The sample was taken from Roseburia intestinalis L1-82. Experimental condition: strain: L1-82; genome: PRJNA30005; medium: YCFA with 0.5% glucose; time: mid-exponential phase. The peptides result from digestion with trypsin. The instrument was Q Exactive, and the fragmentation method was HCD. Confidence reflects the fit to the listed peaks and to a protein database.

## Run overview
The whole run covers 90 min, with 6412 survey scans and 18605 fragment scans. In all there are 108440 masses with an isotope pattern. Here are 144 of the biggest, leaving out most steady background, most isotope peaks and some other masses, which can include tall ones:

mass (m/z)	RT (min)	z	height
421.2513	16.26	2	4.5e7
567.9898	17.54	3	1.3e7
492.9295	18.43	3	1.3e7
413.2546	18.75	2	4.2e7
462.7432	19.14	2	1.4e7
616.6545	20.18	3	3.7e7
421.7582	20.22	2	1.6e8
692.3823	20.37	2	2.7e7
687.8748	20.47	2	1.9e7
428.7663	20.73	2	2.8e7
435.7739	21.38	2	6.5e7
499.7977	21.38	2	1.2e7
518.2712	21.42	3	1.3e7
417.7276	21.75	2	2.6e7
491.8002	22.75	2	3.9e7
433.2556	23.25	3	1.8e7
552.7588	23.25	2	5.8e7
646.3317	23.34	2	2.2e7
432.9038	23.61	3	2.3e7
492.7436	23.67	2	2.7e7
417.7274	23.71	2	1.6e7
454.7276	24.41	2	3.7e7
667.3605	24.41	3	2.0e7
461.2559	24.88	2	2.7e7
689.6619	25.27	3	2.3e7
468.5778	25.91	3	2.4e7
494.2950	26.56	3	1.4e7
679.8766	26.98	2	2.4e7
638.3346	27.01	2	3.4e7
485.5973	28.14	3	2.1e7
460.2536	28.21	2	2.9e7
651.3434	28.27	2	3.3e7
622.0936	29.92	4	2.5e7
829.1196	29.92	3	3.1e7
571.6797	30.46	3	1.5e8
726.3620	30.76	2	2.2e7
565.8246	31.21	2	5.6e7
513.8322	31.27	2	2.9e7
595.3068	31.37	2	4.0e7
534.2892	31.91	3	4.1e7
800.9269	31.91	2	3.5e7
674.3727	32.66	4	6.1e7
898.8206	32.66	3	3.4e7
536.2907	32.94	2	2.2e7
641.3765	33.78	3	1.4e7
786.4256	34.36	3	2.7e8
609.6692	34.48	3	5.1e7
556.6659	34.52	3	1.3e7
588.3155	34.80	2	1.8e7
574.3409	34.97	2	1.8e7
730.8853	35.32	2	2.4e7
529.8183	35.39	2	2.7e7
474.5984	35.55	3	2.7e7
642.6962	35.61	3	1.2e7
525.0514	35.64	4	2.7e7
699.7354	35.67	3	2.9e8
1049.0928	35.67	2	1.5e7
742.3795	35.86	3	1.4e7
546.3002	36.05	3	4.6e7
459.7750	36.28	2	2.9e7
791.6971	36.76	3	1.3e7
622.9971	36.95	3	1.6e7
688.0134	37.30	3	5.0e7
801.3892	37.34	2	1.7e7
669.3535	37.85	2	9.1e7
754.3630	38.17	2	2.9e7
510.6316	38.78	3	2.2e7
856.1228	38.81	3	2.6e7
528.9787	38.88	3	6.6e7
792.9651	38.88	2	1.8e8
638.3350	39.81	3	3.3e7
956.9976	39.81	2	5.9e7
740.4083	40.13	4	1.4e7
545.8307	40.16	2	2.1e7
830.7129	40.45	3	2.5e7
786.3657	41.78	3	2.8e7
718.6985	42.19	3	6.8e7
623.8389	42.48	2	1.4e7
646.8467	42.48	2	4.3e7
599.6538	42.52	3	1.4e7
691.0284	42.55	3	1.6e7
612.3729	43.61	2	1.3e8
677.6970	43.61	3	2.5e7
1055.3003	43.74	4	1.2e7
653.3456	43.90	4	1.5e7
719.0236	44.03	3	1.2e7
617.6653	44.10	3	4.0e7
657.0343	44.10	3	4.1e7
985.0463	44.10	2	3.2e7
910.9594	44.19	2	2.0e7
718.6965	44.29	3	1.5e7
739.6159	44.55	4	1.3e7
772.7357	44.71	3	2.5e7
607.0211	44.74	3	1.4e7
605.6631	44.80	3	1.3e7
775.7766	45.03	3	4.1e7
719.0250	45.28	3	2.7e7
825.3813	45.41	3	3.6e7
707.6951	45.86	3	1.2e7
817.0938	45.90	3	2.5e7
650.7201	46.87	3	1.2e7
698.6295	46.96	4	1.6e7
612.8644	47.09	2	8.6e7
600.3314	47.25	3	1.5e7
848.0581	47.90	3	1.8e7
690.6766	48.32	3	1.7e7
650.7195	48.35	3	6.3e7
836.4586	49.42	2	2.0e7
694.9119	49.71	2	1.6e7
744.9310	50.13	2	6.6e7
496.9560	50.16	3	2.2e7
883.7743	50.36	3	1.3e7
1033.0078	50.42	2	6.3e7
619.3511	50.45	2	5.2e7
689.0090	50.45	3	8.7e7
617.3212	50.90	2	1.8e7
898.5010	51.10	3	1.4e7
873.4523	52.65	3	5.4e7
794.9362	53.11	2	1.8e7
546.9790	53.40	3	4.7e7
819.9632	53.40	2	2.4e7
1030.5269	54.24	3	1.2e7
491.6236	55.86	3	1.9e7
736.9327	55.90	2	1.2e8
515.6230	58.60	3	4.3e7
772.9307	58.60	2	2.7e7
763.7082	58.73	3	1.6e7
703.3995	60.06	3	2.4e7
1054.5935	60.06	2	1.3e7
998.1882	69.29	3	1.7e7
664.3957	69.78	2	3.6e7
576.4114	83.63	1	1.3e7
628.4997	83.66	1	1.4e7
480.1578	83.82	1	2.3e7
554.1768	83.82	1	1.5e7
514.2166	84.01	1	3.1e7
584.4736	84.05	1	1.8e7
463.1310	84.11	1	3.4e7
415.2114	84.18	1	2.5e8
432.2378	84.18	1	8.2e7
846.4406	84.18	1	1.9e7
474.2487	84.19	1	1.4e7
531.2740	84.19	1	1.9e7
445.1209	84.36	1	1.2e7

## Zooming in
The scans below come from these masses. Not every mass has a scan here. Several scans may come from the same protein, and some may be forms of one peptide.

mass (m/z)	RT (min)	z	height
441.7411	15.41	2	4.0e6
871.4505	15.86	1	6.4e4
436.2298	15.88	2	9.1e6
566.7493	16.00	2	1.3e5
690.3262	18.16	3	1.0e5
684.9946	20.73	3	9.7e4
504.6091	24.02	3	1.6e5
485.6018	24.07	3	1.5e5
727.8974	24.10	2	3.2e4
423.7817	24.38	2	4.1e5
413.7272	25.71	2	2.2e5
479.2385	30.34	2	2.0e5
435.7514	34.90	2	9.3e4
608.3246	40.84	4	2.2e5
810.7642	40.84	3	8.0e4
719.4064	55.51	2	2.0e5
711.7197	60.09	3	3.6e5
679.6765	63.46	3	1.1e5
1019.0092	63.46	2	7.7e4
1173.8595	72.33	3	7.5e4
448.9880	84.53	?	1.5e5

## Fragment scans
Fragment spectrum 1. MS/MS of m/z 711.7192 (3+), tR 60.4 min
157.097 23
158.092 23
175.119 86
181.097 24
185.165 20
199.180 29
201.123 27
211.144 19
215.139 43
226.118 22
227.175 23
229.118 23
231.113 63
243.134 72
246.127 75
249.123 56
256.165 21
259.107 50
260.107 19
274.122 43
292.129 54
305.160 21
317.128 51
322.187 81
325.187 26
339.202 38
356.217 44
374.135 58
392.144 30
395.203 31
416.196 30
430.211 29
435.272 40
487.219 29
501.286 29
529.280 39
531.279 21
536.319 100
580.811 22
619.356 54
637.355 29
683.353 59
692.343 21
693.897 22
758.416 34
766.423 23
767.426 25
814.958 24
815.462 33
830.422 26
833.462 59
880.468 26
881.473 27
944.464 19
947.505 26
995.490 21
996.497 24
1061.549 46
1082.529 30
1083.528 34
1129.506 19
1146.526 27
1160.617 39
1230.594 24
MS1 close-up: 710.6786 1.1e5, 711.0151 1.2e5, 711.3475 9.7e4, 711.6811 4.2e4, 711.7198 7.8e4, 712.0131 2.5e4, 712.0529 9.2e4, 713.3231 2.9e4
Peak labels: 158.092 is y1-NH3 | 175.119 is y1 | 249.123 is a2 | 259.107 is b2-H2O | 356.217 is internal LLE | 374.135 is b3-H2O | 392.144 is b3 | 395.203 is y3 | 487.219 is b4-H2O | 531.279 is y9++ | 580.811 is y10++ | 637.355 is y11++ | 693.897 is y12++ | 758.416 is y13++ | 814.958 is y14++ | 815.462 is y14++ isotope | 833.462 is y7 | 947.505 is y8 | 1061.549 is y9 | 1160.617 is y10
Candidates: {"EFDLLELLVNNPNKVYGR": "99%"}
Source protein: Stage 0 sporulation protein A homolog (walR_4, C7GEH6)

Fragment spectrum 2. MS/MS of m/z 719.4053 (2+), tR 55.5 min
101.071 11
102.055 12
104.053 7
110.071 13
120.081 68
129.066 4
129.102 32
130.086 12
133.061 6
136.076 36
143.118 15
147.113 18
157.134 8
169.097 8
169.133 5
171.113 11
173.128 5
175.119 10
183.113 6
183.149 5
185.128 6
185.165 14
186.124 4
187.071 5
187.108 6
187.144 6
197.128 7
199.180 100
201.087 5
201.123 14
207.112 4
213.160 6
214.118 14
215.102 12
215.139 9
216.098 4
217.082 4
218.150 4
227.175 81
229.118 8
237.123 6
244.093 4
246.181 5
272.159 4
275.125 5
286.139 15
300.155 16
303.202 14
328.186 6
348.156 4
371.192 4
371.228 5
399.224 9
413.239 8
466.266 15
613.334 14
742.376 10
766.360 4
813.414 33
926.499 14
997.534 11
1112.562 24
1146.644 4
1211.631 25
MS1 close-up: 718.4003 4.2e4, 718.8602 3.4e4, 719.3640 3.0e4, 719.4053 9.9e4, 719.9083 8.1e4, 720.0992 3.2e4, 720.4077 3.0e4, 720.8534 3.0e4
Peak labels: 102.055 is imm E | 120.081 is imm F | 129.102 is y1-H2O | 130.086 is y1-NH3 | 136.076 is imm Y | 147.113 is y1 | 157.134 is internal AI-CO | 185.128 is internal AI | 185.165 is internal LV-CO | 187.071 is internal DA | 187.108 is internal VD-CO | 199.180 is a2 | 201.087 is internal AE | 213.160 is internal LV | 215.102 is internal VD | 227.175 is b2 | 246.181 is y2 | 286.139 is internal VDA | 300.155 is internal DAI | 303.202 is y3 | 328.186 is internal LVD | 348.156 is internal AEF | 371.192 is internal DAIA | 399.224 is internal LVDA | 466.266 is y4 | 613.334 is y5 | 742.376 is y6 | 813.414 is y7 | 926.499 is y8 | 997.534 is y9 | 1112.562 is y10 | 1211.631 is y11
Candidates: {"ILVDAIAEFYGVK": "99%"}
Source protein: Histidinol-phosphate aminotransferase (hisC, C7G5F9)

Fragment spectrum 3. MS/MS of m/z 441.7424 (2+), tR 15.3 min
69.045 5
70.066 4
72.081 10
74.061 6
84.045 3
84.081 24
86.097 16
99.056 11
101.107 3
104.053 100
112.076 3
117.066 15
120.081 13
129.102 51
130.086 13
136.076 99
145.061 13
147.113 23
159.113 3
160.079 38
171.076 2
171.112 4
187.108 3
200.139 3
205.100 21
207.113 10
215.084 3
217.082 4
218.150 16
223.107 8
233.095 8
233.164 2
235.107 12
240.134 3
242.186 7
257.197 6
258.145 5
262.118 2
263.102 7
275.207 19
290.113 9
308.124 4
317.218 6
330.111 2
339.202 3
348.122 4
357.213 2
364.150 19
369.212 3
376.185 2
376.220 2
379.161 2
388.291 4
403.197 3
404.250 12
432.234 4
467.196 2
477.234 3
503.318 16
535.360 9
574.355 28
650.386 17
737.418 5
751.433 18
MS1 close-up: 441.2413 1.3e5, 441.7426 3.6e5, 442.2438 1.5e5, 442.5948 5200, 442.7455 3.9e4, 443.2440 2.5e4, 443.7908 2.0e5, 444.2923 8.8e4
Peak labels: 74.061 is imm T | 84.081 is imm K-NH3 | 86.097 is imm L/I | 101.107 is imm K | 104.053 is imm M | 120.081 is imm F | 129.102 is y1-H2O | 130.086 is y1-NH3 | 147.113 is y1 | 205.100 is a2 | 215.084 is b2-H2O | 233.095 is b2 | 257.197 is y2-H2O | 275.207 is y2 | 330.111 is b3-H2O | 348.122 is b3 | 364.150 is internal TDF | 376.185 is internal DFI | 376.220 is y6++ | 388.291 is y3 | 477.234 is internal TDFI | 535.360 is y4 | 650.386 is y5 | 751.433 is y6
Candidates: {"MTDFIKK": "99%"}
Source protein: NIF system FeS cluster assembly NifU N-terminal domain-containing protein (RIL182_01791, C7GFG2)

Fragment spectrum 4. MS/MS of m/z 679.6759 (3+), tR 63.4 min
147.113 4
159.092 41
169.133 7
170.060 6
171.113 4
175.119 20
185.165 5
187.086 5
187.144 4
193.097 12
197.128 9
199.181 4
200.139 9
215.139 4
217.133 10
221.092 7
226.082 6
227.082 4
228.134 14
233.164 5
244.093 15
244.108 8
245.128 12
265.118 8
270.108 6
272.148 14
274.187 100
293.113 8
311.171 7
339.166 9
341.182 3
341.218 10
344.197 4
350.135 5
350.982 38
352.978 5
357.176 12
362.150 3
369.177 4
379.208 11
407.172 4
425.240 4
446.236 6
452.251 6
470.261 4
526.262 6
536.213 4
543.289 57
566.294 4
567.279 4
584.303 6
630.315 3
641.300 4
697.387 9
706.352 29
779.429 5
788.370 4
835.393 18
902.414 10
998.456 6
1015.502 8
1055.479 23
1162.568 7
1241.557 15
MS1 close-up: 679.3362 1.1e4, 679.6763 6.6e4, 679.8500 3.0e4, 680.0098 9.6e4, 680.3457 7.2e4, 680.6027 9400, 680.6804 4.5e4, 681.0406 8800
Peak labels: 159.092 is imm W | 175.119 is y1 | 193.097 is internal GY-CO | 200.139 is internal NL-CO | 221.092 is internal GY | 226.082 is b2-H2O | 228.134 is internal NL | 244.093 is b2 | 244.108 is internal WG | 265.118 is internal YE-CO | 270.108 is internal PGD | 272.148 is y5++ | 274.187 is y2 | 293.113 is internal YE | 339.166 is b3-H2O | 341.218 is internal NLL | 350.135 is internal GYE | 357.176 is b3 | 369.177 is internal PGDV | 407.172 is internal WGY | 446.236 is y4 | 452.251 is b4-H2O | 470.261 is b4 | 526.262 is y5-NH3 | 536.213 is internal WGYE | 543.289 is y5 | 566.294 is b5-H2O | 567.279 is b5-NH3 | 584.303 is b5 | 697.387 is b6 | 706.352 is y6 | 779.429 is b7-NH3 | 835.393 is y7 | 998.456 is y8 | 1055.479 is y9 | 1241.557 is y10
Candidates: {"ENLLNLVWGYEYPGDVR": "99%"}
Source protein: Stage 0 sporulation protein A homolog (walR_4, C7GEH6)
Probably co-isolated: VPFINFFDGFR (2+, m/z 679.85): 197.128 is b2 | 344.197 is b3 | 379.208 is y3 | 641.300 is y5 | 788.370 is y6 | 902.414 is y7 | 1015.502 is y8 | 1162.568 is y9

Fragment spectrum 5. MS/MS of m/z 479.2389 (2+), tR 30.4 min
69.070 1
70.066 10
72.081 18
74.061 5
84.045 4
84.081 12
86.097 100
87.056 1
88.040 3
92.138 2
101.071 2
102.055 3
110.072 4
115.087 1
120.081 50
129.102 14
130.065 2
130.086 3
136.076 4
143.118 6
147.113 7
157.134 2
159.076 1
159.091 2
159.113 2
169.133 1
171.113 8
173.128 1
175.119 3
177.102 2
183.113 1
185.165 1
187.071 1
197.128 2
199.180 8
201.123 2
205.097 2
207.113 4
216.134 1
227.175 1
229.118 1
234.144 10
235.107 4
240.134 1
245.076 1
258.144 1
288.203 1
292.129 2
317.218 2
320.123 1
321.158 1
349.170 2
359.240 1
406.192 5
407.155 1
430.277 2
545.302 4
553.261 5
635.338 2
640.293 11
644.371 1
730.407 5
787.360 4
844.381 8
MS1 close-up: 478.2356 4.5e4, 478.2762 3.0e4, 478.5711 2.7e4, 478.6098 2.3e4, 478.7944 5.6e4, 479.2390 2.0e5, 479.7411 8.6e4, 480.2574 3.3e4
Peak labels: 84.081 is imm K-NH3 | 86.097 is imm L/I | 88.040 is imm D | 120.081 is imm F | 129.102 is y1-H2O | 130.086 is y1-NH3 | 143.118 is a2 | 147.113 is y1 | 171.113 is b2 | 177.102 is internal GF-CO | 205.097 is internal GF | 207.113 is internal FS-CO | 216.134 is y2-H2O | 234.144 is y2 | 235.107 is internal FS | 292.129 is internal GFS | 320.123 is internal FGD | 349.170 is y3 | 406.192 is y4 | 407.155 is internal SFGD | 553.261 is y5 | 640.293 is y6 | 787.360 is y7 | 844.381 is y8
Candidates: {"LGFSFGDSK": "99%"}
Source protein: Histidinol-phosphate aminotransferase (hisC, C7G5F9)

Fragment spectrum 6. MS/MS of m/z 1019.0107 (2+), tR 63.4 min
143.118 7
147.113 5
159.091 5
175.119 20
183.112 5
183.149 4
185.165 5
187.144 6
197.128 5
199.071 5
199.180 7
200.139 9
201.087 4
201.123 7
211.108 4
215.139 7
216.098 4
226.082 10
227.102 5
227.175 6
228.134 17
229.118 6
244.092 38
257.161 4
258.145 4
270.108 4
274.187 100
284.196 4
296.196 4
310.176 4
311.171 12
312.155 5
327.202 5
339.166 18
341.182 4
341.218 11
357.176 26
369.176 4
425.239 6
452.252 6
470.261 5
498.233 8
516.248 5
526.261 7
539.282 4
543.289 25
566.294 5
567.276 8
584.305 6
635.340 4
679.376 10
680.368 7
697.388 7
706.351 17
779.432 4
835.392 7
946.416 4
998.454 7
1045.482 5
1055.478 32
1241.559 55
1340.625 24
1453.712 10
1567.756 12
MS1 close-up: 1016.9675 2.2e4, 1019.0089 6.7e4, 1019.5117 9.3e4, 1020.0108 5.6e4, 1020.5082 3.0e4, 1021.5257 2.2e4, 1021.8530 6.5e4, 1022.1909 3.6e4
The same neutral mass as scan 4, in a different charge state and at about the same time. Recurring here: scan 4's y1, y2, y5, y6, y7, y8, y9 and y10.
Peak labels: 159.091 is imm W | 175.119 is y1 | 199.180 is internal LL-CO | 200.139 is internal NL-CO | 216.098 is a2 | 226.082 is b2-H2O | 227.175 is internal LL | 228.134 is internal NL | 244.092 is b2 | 257.161 is y2-NH3 | 270.108 is internal PGD | 274.187 is y2 | 327.202 is internal NLV | 339.166 is b3-H2O | 341.218 is internal NLL | 357.176 is b3 | 369.176 is internal PGDV | 452.252 is b4-H2O | 470.261 is b4 | 526.261 is y5-NH3 | 543.289 is y5 | 566.294 is b5-H2O | 567.276 is b5-NH3 | 584.305 is b5 | 679.376 is b6-H2O | 697.388 is b6 | 706.351 is y6 | 779.432 is b7-NH3 | 835.392 is y7 | 998.454 is y8 | 1055.478 is y9 | 1241.559 is y10 | 1340.625 is y11 | 1453.712 is y12 | 1567.756 is y13
Candidates: {"ENLLNLVWGYEYPGDVR": "99%"}
Source protein: Stage 0 sporulation protein A homolog (walR_4, C7GEH6)

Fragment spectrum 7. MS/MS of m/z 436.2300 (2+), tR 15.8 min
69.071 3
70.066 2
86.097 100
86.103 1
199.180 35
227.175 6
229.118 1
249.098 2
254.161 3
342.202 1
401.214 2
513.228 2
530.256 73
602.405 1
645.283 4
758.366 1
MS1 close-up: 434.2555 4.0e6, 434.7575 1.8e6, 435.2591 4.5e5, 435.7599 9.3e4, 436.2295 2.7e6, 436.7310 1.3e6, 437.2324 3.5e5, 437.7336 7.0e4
Peak labels: 70.066 is imm P | 86.097 is imm L/I | 199.180 is a2 | 227.175 is b2 | 229.118 is internal ID | 254.161 is internal PR | 342.202 is b3 | 513.228 is y4-NH3 | 530.256 is y4 | 645.283 is y5 | 758.366 is y6
Candidates: {"IIDPREE": "98%"}
Source protein: NIF system FeS cluster assembly NifU N-terminal domain-containing protein (RIL182_01791, C7GFG2)

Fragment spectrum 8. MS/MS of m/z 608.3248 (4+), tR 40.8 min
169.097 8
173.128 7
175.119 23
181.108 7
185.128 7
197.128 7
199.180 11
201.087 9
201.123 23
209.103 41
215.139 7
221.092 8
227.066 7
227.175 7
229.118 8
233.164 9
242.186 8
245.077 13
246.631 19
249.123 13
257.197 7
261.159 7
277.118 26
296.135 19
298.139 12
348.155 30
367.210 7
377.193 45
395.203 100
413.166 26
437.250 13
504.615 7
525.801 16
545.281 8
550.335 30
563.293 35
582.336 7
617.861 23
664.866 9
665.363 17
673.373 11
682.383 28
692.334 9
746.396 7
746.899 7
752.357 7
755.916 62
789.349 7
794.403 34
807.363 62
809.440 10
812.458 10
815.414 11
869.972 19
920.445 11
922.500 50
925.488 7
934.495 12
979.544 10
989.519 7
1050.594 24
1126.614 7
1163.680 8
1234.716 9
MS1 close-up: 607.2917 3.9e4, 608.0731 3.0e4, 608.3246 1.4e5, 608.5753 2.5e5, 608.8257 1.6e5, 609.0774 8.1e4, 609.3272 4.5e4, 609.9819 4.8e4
Peak labels: 169.097 is internal PA | 175.119 is y1 | 181.108 is a2 | 185.128 is internal AL | 197.128 is internal VP | 201.087 is internal AE | 201.123 is internal DI-CO | 209.103 is b2 | 227.066 is internal ED-H2O | 229.118 is internal DI | 233.164 is internal IF-CO | 242.186 is internal LK | 245.077 is internal ED | 246.631 is b5++ | 249.123 is internal FE-CO | 257.197 is internal KK | 261.159 is internal IF | 277.118 is internal FE | 296.135 is b3 | 298.139 is internal PAE | 348.155 is internal FEA | 367.210 is a4 | 377.193 is b4-H2O | 395.203 is b4 | 413.166 is internal PAED | 437.250 is y3 | 525.801 is y8++ | 545.281 is b6-H2O | 550.335 is y4 | 563.293 is b6 | 582.336 is y9++ | 617.861 is y10++ | 665.363 is y5 | 673.373 is y11-H2O++ | 682.383 is y11++ | 692.334 is b7 | 755.916 is y12++ | 789.349 is b8-H2O | 794.403 is y6 | 807.363 is b8 | 812.458 is y13++ | 869.972 is y14++ | 920.445 is b9 | 922.500 is y7 | 925.488 is y15-H2O++ | 934.495 is y15++ | 1050.594 is y8 | 1163.680 is y9 | 1234.716 is y10
Candidates: {"HASVPAEDIFEALKKEDIYVR": "99%"}
Source protein: Histidinol-phosphate aminotransferase (hisC, C7G5F9)

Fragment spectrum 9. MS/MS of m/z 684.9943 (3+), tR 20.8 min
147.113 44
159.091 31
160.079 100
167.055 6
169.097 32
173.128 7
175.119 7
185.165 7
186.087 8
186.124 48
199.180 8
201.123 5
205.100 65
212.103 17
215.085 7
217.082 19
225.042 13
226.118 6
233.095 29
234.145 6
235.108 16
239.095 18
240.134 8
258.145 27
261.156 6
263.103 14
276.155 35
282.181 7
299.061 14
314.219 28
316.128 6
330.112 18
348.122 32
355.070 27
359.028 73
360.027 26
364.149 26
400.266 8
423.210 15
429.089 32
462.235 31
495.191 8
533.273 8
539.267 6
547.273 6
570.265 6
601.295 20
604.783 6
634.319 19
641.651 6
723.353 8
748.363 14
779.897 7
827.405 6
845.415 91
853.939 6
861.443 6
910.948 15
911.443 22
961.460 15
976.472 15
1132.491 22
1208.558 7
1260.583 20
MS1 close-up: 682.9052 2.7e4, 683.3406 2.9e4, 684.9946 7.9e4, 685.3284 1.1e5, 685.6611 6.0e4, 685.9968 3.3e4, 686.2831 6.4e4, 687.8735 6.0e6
Against scan 3, this peptide measures about 1170.49 Da heavier. Recurring here: that scan's b2, b3 and y1. Shifted by that mass, divided by the ion's charge: that scan's y6++ to 961.460 (y16++ here).
Peak labels: 147.113 is y1 | 159.091 is imm W | 186.124 is internal KG | 205.100 is a2 | 212.103 is internal PN | 215.085 is b2-H2O | 217.082 is internal TD | 233.095 is b2 | 235.108 is internal DF-CO | 258.145 is y2-H2O | 263.103 is internal DF | 276.155 is y2 | 314.219 is internal K[+57.0215]K | 316.128 is internal WE | 330.112 is b3-H2O | 348.122 is b3 | 364.149 is internal TDF | 423.210 is y7++ | 462.235 is y3 | 495.191 is b4 | 533.273 is y4 | 547.273 is b9++ | 570.265 is internal PNTAW | 604.783 is b10++ | 634.319 is y5 | 723.353 is y12++ | 748.363 is y6 | 779.897 is y13++ | 827.405 is y7-H2O | 845.415 is y7 | 910.948 is y15++ | 911.443 is y15++ isotope | 961.460 is y16++ | 1132.491 is y10 | 1208.558 is b10 | 1260.583 is y11
Candidates: {"MTDFIK[+57.0215]KGDDPNTAWEK": "85%", "something else": "15%"}
Source protein: NIF system FeS cluster assembly NifU N-terminal domain-containing protein (RIL182_01791, C7GFG2)

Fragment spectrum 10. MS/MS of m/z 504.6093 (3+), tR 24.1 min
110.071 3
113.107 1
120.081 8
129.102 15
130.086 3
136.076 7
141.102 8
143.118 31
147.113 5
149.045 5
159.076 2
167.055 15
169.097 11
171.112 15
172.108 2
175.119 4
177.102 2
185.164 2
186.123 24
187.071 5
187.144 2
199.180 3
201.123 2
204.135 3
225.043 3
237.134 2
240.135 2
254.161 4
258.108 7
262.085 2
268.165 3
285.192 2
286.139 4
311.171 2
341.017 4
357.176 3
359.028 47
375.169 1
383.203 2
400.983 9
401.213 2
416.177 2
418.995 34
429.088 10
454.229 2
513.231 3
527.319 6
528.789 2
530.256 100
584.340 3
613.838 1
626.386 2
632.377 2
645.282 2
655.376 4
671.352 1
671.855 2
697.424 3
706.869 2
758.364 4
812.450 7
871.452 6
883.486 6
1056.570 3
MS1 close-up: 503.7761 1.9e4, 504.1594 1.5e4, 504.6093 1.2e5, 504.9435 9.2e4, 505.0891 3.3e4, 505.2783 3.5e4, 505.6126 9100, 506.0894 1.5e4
Relative to scan 7, this peptide measures about 640.36 Da heavier. Shared peaks include that scan's y4, y5 and y6.
Peak labels: 143.118 is a2 | 171.112 is b2 | 258.108 is internal ADA | 286.139 is b3 | 357.176 is b4 | 383.203 is internal PRE | 416.177 is y3-NH3 | 513.231 is y4-NH3 | 527.319 is internal K[+57.0215]IID | 528.789 is y8++ | 530.256 is y4 | 613.838 is y10++ | 645.282 is y5 | 671.352 is y11++ | 671.855 is y11++ isotope | 706.869 is y12++ | 758.364 is y6 | 871.452 is y7 | 1056.570 is y8
Candidates: {"VADAVK[+57.0215]IIDPREE": "75%", "something else": "25%"}
Source protein: NIF system FeS cluster assembly NifU N-terminal domain-containing protein (RIL182_01791, C7GFG2), if the peptide is right

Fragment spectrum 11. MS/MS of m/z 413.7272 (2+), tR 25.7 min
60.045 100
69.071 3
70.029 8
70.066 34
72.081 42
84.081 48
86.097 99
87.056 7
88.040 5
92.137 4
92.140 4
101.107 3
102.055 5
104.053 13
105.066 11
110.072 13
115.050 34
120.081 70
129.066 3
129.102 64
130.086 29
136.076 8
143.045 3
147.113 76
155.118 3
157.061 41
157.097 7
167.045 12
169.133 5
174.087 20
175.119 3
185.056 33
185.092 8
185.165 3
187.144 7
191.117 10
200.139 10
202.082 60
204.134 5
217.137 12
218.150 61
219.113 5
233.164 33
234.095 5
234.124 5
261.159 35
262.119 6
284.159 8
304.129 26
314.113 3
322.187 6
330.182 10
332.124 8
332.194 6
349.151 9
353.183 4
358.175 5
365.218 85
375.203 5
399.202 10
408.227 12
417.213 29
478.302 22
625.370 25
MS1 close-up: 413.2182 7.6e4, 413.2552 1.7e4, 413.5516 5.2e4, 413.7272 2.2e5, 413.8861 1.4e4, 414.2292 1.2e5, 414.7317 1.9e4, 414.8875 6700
Peak labels: 60.045 is a1 | 84.081 is imm K-NH3 | 86.097 is imm L/I | 87.056 is imm N | 101.107 is imm K | 120.081 is imm F | 129.102 is y1-H2O | 130.086 is y1-NH3 | 147.113 is y1 | 174.087 is a2 | 185.056 is b2-NH3 | 191.117 is internal FA-CO | 200.139 is y2-H2O | 202.082 is b2 | 218.150 is y2 | 219.113 is internal FA | 233.164 is internal FI-CO | 234.124 is internal NF-CO | 261.159 is internal FI | 262.119 is internal NF | 332.124 is b3-NH3 | 332.194 is internal IFA | 349.151 is b3 | 365.218 is y3 | 375.203 is internal NFI | 408.227 is internal FIF | 478.302 is y4 | 625.370 is y5
Candidates: {"SNFIFAK": "99%"}
Source protein: Histidinol-phosphate aminotransferase (hisC, C7G5F9)

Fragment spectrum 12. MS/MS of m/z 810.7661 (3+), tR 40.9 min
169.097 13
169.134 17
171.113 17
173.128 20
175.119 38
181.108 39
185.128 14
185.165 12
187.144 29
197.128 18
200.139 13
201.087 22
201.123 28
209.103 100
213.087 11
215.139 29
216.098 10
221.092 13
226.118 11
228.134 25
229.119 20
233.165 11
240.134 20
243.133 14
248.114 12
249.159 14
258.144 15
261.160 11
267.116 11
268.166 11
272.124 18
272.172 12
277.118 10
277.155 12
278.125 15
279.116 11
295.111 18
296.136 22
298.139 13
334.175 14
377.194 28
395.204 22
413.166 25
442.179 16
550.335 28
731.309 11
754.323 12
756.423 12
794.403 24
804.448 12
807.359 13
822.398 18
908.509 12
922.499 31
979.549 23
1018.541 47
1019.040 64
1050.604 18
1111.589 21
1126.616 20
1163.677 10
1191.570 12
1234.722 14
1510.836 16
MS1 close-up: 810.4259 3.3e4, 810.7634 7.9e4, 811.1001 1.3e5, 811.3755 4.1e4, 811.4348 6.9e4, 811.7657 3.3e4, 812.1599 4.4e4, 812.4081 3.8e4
Same neutral mass as scan 8, in a different charge state and at about the same time. Shared peaks include scan 8's b4, b8, y1, y4, y6, y7, y9 and y10.
Peak labels: 175.119 is y1 | 181.108 is a2 | 209.103 is b2 | 240.134 is internal ASV-H2O | 258.144 is internal ASV | 268.166 is internal VPA | 278.125 is b3-H2O | 296.136 is b3 | 298.139 is internal PAE | 377.194 is b4-H2O | 395.204 is b4 | 413.166 is internal PAED | 550.335 is y4 | 794.403 is y6 | 807.359 is b8 | 922.499 is y7 | 1018.541 is y17++ | 1019.040 is y17++ isotope | 1111.589 is y19++ | 1163.677 is y9 | 1234.722 is y10 | 1510.836 is y12
Candidates: {"HASVPAEDIFEALKKEDIYVR": "99%"}
Source protein: Histidinol-phosphate aminotransferase (hisC, C7G5F9)

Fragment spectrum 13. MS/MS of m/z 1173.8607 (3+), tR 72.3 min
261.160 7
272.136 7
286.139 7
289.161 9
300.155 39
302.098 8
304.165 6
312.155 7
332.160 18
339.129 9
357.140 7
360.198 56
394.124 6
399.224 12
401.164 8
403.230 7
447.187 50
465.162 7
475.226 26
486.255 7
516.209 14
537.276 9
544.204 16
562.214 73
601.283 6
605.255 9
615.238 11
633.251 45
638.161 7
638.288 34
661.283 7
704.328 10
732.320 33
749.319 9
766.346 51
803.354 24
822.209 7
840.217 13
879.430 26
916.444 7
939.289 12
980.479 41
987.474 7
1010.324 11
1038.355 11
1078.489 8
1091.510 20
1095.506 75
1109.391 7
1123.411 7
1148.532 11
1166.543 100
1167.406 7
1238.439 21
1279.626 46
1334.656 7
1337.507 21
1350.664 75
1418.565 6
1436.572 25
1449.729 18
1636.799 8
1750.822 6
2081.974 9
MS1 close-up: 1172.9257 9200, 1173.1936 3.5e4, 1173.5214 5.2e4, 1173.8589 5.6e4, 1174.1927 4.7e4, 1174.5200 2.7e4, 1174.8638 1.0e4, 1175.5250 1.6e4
Peak labels: none made
Candidates: no confident match

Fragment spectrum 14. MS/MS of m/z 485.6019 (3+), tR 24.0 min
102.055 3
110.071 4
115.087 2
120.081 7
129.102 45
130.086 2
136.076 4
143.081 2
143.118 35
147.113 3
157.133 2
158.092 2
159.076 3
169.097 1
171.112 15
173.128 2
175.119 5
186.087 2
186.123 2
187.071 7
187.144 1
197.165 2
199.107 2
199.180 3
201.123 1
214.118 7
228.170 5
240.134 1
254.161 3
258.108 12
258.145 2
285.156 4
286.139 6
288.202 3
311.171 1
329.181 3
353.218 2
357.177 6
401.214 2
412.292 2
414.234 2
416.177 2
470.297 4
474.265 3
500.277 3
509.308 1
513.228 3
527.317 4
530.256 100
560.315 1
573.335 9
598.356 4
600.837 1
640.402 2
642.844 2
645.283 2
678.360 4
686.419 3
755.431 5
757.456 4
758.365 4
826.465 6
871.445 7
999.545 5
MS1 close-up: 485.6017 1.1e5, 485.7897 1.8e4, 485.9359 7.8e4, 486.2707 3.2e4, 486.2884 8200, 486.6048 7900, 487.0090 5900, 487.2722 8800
Against scan 7, the neutral mass is about 583.34 Da heavier. Recurring here: that scan's y4, y5 and y6.
Peak labels: 102.055 is imm E | 143.118 is a2 | 159.076 is internal AD-CO | 171.112 is b2 | 187.071 is internal AD | 228.170 is internal VK | 254.161 is internal PR | 258.108 is internal ADA | 258.145 is a3 | 286.139 is b3 | 329.181 is a4 | 357.177 is b4 | 412.292 is internal AVKI | 414.234 is internal DAVK | 416.177 is y3-NH3 | 470.297 is internal KIID | 500.277 is y8++ | 513.228 is y4-NH3 | 530.256 is y4 | 642.844 is y11++ | 645.283 is y5 | 678.360 is y12++ | 758.365 is y6 | 871.445 is y7 | 999.545 is y8
Candidates: {"VADAVKIIDPREE": "99%"}
Source protein: NIF system FeS cluster assembly NifU N-terminal domain-containing protein (RIL182_01791, C7GFG2)

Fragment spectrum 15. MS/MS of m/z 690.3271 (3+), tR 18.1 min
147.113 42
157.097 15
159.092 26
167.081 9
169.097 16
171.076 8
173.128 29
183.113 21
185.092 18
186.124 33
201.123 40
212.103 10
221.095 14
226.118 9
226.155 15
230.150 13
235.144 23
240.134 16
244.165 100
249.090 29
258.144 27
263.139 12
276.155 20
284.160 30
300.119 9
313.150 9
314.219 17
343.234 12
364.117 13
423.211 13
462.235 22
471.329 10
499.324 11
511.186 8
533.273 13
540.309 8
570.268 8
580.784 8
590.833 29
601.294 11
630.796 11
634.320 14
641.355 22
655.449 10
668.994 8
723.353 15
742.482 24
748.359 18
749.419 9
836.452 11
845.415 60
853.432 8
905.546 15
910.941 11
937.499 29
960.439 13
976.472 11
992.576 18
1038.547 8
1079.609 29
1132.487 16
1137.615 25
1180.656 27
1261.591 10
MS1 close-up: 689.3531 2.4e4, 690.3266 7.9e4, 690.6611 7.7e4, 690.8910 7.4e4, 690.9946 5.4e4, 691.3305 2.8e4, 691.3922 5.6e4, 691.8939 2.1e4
Relative to scan 9, this peptide measures about 16.00 Da heavier. The peaks in common include that scan's y4, y5, y6, y7, y7++, y10, y12++ and y15++. Moved by the same mass: scan 9's b2 to 249.090, b3 to 364.117, b4 to 511.186.
Peak labels: 147.113 is y1 | 159.092 is imm W | 185.092 is b2-CH4SO | 221.095 is a2 | 249.090 is b2 | 258.144 is y2-H2O | 276.155 is y2 | 300.119 is b3-CH4SO | 313.150 is internal PNT | 364.117 is b3 | 423.211 is y7++ | 462.235 is y3 | 511.186 is b4 | 533.273 is y4 | 570.268 is internal PNTAW | 630.796 is y11++ | 634.320 is y5 | 668.994 is prec-CH4SO+++ | 723.353 is y12++ | 748.359 is y6 | 845.415 is y7 | 853.432 is y14++ | 910.941 is y15++ | 960.439 is y8 | 1132.487 is y10
Candidates: {"M[+15.9949]TDFIK[+57.0215]KGDDPNTAWEK": "70%", "M[+15.9949]TDFIKK[+57.0215]GDDPNTAWEK": "5%", "something else": "25%"}
The doubt is over which residue is modified.
Source protein: NIF system FeS cluster assembly NifU N-terminal domain-containing protein (RIL182_01791, C7GFG2), if the peptide is right

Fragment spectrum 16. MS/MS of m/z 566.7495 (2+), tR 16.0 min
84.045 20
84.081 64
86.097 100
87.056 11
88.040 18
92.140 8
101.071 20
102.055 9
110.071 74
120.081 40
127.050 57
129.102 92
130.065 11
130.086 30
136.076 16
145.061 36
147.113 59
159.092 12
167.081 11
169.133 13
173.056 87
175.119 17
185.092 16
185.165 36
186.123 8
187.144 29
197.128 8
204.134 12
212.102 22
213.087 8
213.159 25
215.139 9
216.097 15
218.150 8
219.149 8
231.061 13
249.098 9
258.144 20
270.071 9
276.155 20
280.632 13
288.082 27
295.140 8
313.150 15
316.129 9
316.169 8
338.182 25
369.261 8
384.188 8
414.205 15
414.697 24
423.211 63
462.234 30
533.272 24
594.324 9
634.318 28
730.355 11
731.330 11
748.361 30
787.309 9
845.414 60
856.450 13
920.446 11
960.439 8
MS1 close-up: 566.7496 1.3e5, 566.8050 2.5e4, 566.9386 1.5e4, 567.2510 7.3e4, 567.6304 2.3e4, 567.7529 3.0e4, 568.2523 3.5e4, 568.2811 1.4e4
Compared with scan 9, the neutral mass is about 920.48 Da lighter. The peaks in common include that scan's y1, y2, y3, y4, y5, y6, y7 and y7++. Shifted by that mass: that scan's b10 to 288.082 (b3 here).
Peak labels: 84.045 is imm E-H2O | 84.081 is imm K-NH3 | 87.056 is imm N | 88.040 is imm D | 102.055 is imm E | 129.102 is y1-H2O | 130.086 is y1-NH3 | 145.061 is a2 | 147.113 is y1 | 159.092 is imm W | 173.056 is b2 | 258.144 is y2-H2O | 270.071 is b3-H2O | 276.155 is y2 | 288.082 is b3 | 295.140 is internal PNT-H2O | 313.150 is internal PNT | 384.188 is internal PNTA | 414.205 is y7-H2O++ | 414.697 is y7-NH3++ | 423.211 is y7++ | 462.234 is y3 | 533.272 is y4 | 634.318 is y5 | 730.355 is y6-H2O | 731.330 is y6-NH3 | 748.361 is y6 | 845.414 is y7 | 960.439 is y8
Candidates: {"GDDPNTAWEK": "99%"}
Source protein: NIF system FeS cluster assembly NifU N-terminal domain-containing protein (RIL182_01791, C7GFG2)

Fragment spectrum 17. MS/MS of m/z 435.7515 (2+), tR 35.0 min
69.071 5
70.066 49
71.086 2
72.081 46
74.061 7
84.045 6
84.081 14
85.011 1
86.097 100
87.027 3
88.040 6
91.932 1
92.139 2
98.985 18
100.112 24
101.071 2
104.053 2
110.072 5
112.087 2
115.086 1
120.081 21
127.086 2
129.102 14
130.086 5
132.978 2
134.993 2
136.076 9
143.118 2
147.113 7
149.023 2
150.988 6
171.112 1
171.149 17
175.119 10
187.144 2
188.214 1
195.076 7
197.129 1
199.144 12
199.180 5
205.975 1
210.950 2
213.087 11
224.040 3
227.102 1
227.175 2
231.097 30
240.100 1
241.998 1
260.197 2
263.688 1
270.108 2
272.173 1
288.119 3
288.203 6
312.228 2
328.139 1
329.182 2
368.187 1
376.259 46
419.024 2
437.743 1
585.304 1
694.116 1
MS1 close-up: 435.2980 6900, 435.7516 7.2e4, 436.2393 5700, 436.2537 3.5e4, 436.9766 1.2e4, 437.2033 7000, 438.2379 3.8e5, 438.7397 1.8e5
Peak labels: none made
Candidates: no confident match

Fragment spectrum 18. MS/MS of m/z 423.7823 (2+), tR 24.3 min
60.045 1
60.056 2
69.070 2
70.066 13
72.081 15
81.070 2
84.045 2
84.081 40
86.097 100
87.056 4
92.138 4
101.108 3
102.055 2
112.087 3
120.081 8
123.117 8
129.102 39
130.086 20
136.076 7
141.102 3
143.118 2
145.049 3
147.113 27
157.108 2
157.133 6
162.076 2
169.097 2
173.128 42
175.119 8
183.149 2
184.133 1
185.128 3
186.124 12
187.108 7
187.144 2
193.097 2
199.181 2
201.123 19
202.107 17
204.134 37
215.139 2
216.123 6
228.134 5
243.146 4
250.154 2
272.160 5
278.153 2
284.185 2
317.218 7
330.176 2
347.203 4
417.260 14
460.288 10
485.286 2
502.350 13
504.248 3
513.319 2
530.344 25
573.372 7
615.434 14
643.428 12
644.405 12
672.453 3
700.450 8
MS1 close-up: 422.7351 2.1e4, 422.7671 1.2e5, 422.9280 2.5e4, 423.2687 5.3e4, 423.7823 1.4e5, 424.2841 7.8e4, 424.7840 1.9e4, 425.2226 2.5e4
Peak labels: 84.081 is imm K-NH3 | 86.097 is imm L/I | 101.108 is imm K | 112.087 is imm R-NH3 | 120.081 is imm F | 129.102 is y1-H2O | 130.086 is y1-NH3 | 147.113 is y1 | 186.124 is y2-H2O | 187.108 is y2-NH3 | 204.134 is y2 | 317.218 is y3 | 417.260 is b3 | 502.350 is a4 | 513.319 is b4-NH3 | 530.344 is b4 | 615.434 is a5 | 643.428 is b5 | 672.453 is a6 | 700.450 is b6
Candidates: {"RLFILGK": "98%"}
Source protein: Stage 0 sporulation protein A homolog (walR_4, C7GEH6)
Probably co-isolated: SLAIITAR (2+, m/z 422.77): 175.119 is y1 | 201.123 is b2 | 272.160 is b3 | 347.203 is y3 | 460.288 is y4 | 573.372 is y5 | 644.405 is y6

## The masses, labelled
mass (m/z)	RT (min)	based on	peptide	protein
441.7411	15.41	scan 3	MTDFIKK	NIF system FeS cluster assembly NifU N-terminal domain-containing protein (C7GFG2)
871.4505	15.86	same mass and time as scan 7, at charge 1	IIDPREE	NIF system FeS cluster assembly NifU N-terminal domain-containing protein (C7GFG2)
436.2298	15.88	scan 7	IIDPREE	NIF system FeS cluster assembly NifU N-terminal domain-containing protein (C7GFG2)
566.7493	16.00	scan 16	GDDPNTAWEK	NIF system FeS cluster assembly NifU N-terminal domain-containing protein (C7GFG2)
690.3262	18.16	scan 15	M[+15.9949]TDFIK[+57.0215]KGDDPNTAWEK (uncertain)	NIF system FeS cluster assembly NifU N-terminal domain-containing protein (C7GFG2), if the peptide is right
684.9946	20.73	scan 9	MTDFIK[+57.0215]KGDDPNTAWEK	NIF system FeS cluster assembly NifU N-terminal domain-containing protein (C7GFG2)
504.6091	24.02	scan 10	VADAVK[+57.0215]IIDPREE (uncertain)	NIF system FeS cluster assembly NifU N-terminal domain-containing protein (C7GFG2), if the peptide is right
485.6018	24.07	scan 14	VADAVKIIDPREE	NIF system FeS cluster assembly NifU N-terminal domain-containing protein (C7GFG2)
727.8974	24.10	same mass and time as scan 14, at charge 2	VADAVKIIDPREE	NIF system FeS cluster assembly NifU N-terminal domain-containing protein (C7GFG2)
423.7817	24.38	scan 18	RLFILGK	Stage 0 sporulation protein A homolog (C7GEH6)
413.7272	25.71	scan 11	SNFIFAK	hisC
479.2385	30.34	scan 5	LGFSFGDSK	hisC
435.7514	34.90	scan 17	not assigned	-
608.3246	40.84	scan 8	HASVPAEDIFEALKKEDIYVR	hisC
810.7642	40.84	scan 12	HASVPAEDIFEALKKEDIYVR	hisC
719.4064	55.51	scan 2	ILVDAIAEFYGVK	hisC
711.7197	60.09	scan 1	EFDLLELLVNNPNKVYGR	Stage 0 sporulation protein A homolog (C7GEH6)
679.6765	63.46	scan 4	ENLLNLVWGYEYPGDVR	Stage 0 sporulation protein A homolog (C7GEH6)
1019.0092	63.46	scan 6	ENLLNLVWGYEYPGDVR	Stage 0 sporulation protein A homolog (C7GEH6)
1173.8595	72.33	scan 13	not assigned	-
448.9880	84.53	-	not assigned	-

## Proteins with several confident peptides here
- Scans 1, 4, 6 and 18: 3 peptides of Stage 0 sporulation protein A homolog (walR_4, C7GEH6). These scans cover residues 146-152 and 160-194 of its 230 residues.
- Scans 2, 5, 8, 11 and 12: 4 peptides of Histidinol-phosphate aminotransferase (hisC, C7G5F9). These scans cover residues 63-75 and 282-318 of its 353 residues.
- Scans 3, 7, 9, 14 and 16: 5 peptides of NIF system FeS cluster assembly NifU N-terminal domain-containing protein (RIL182_01791, C7GFG2). These scans cover residues 194-210 and 218-230 of its 230 residues. Scans 10 and 15 may belong here too.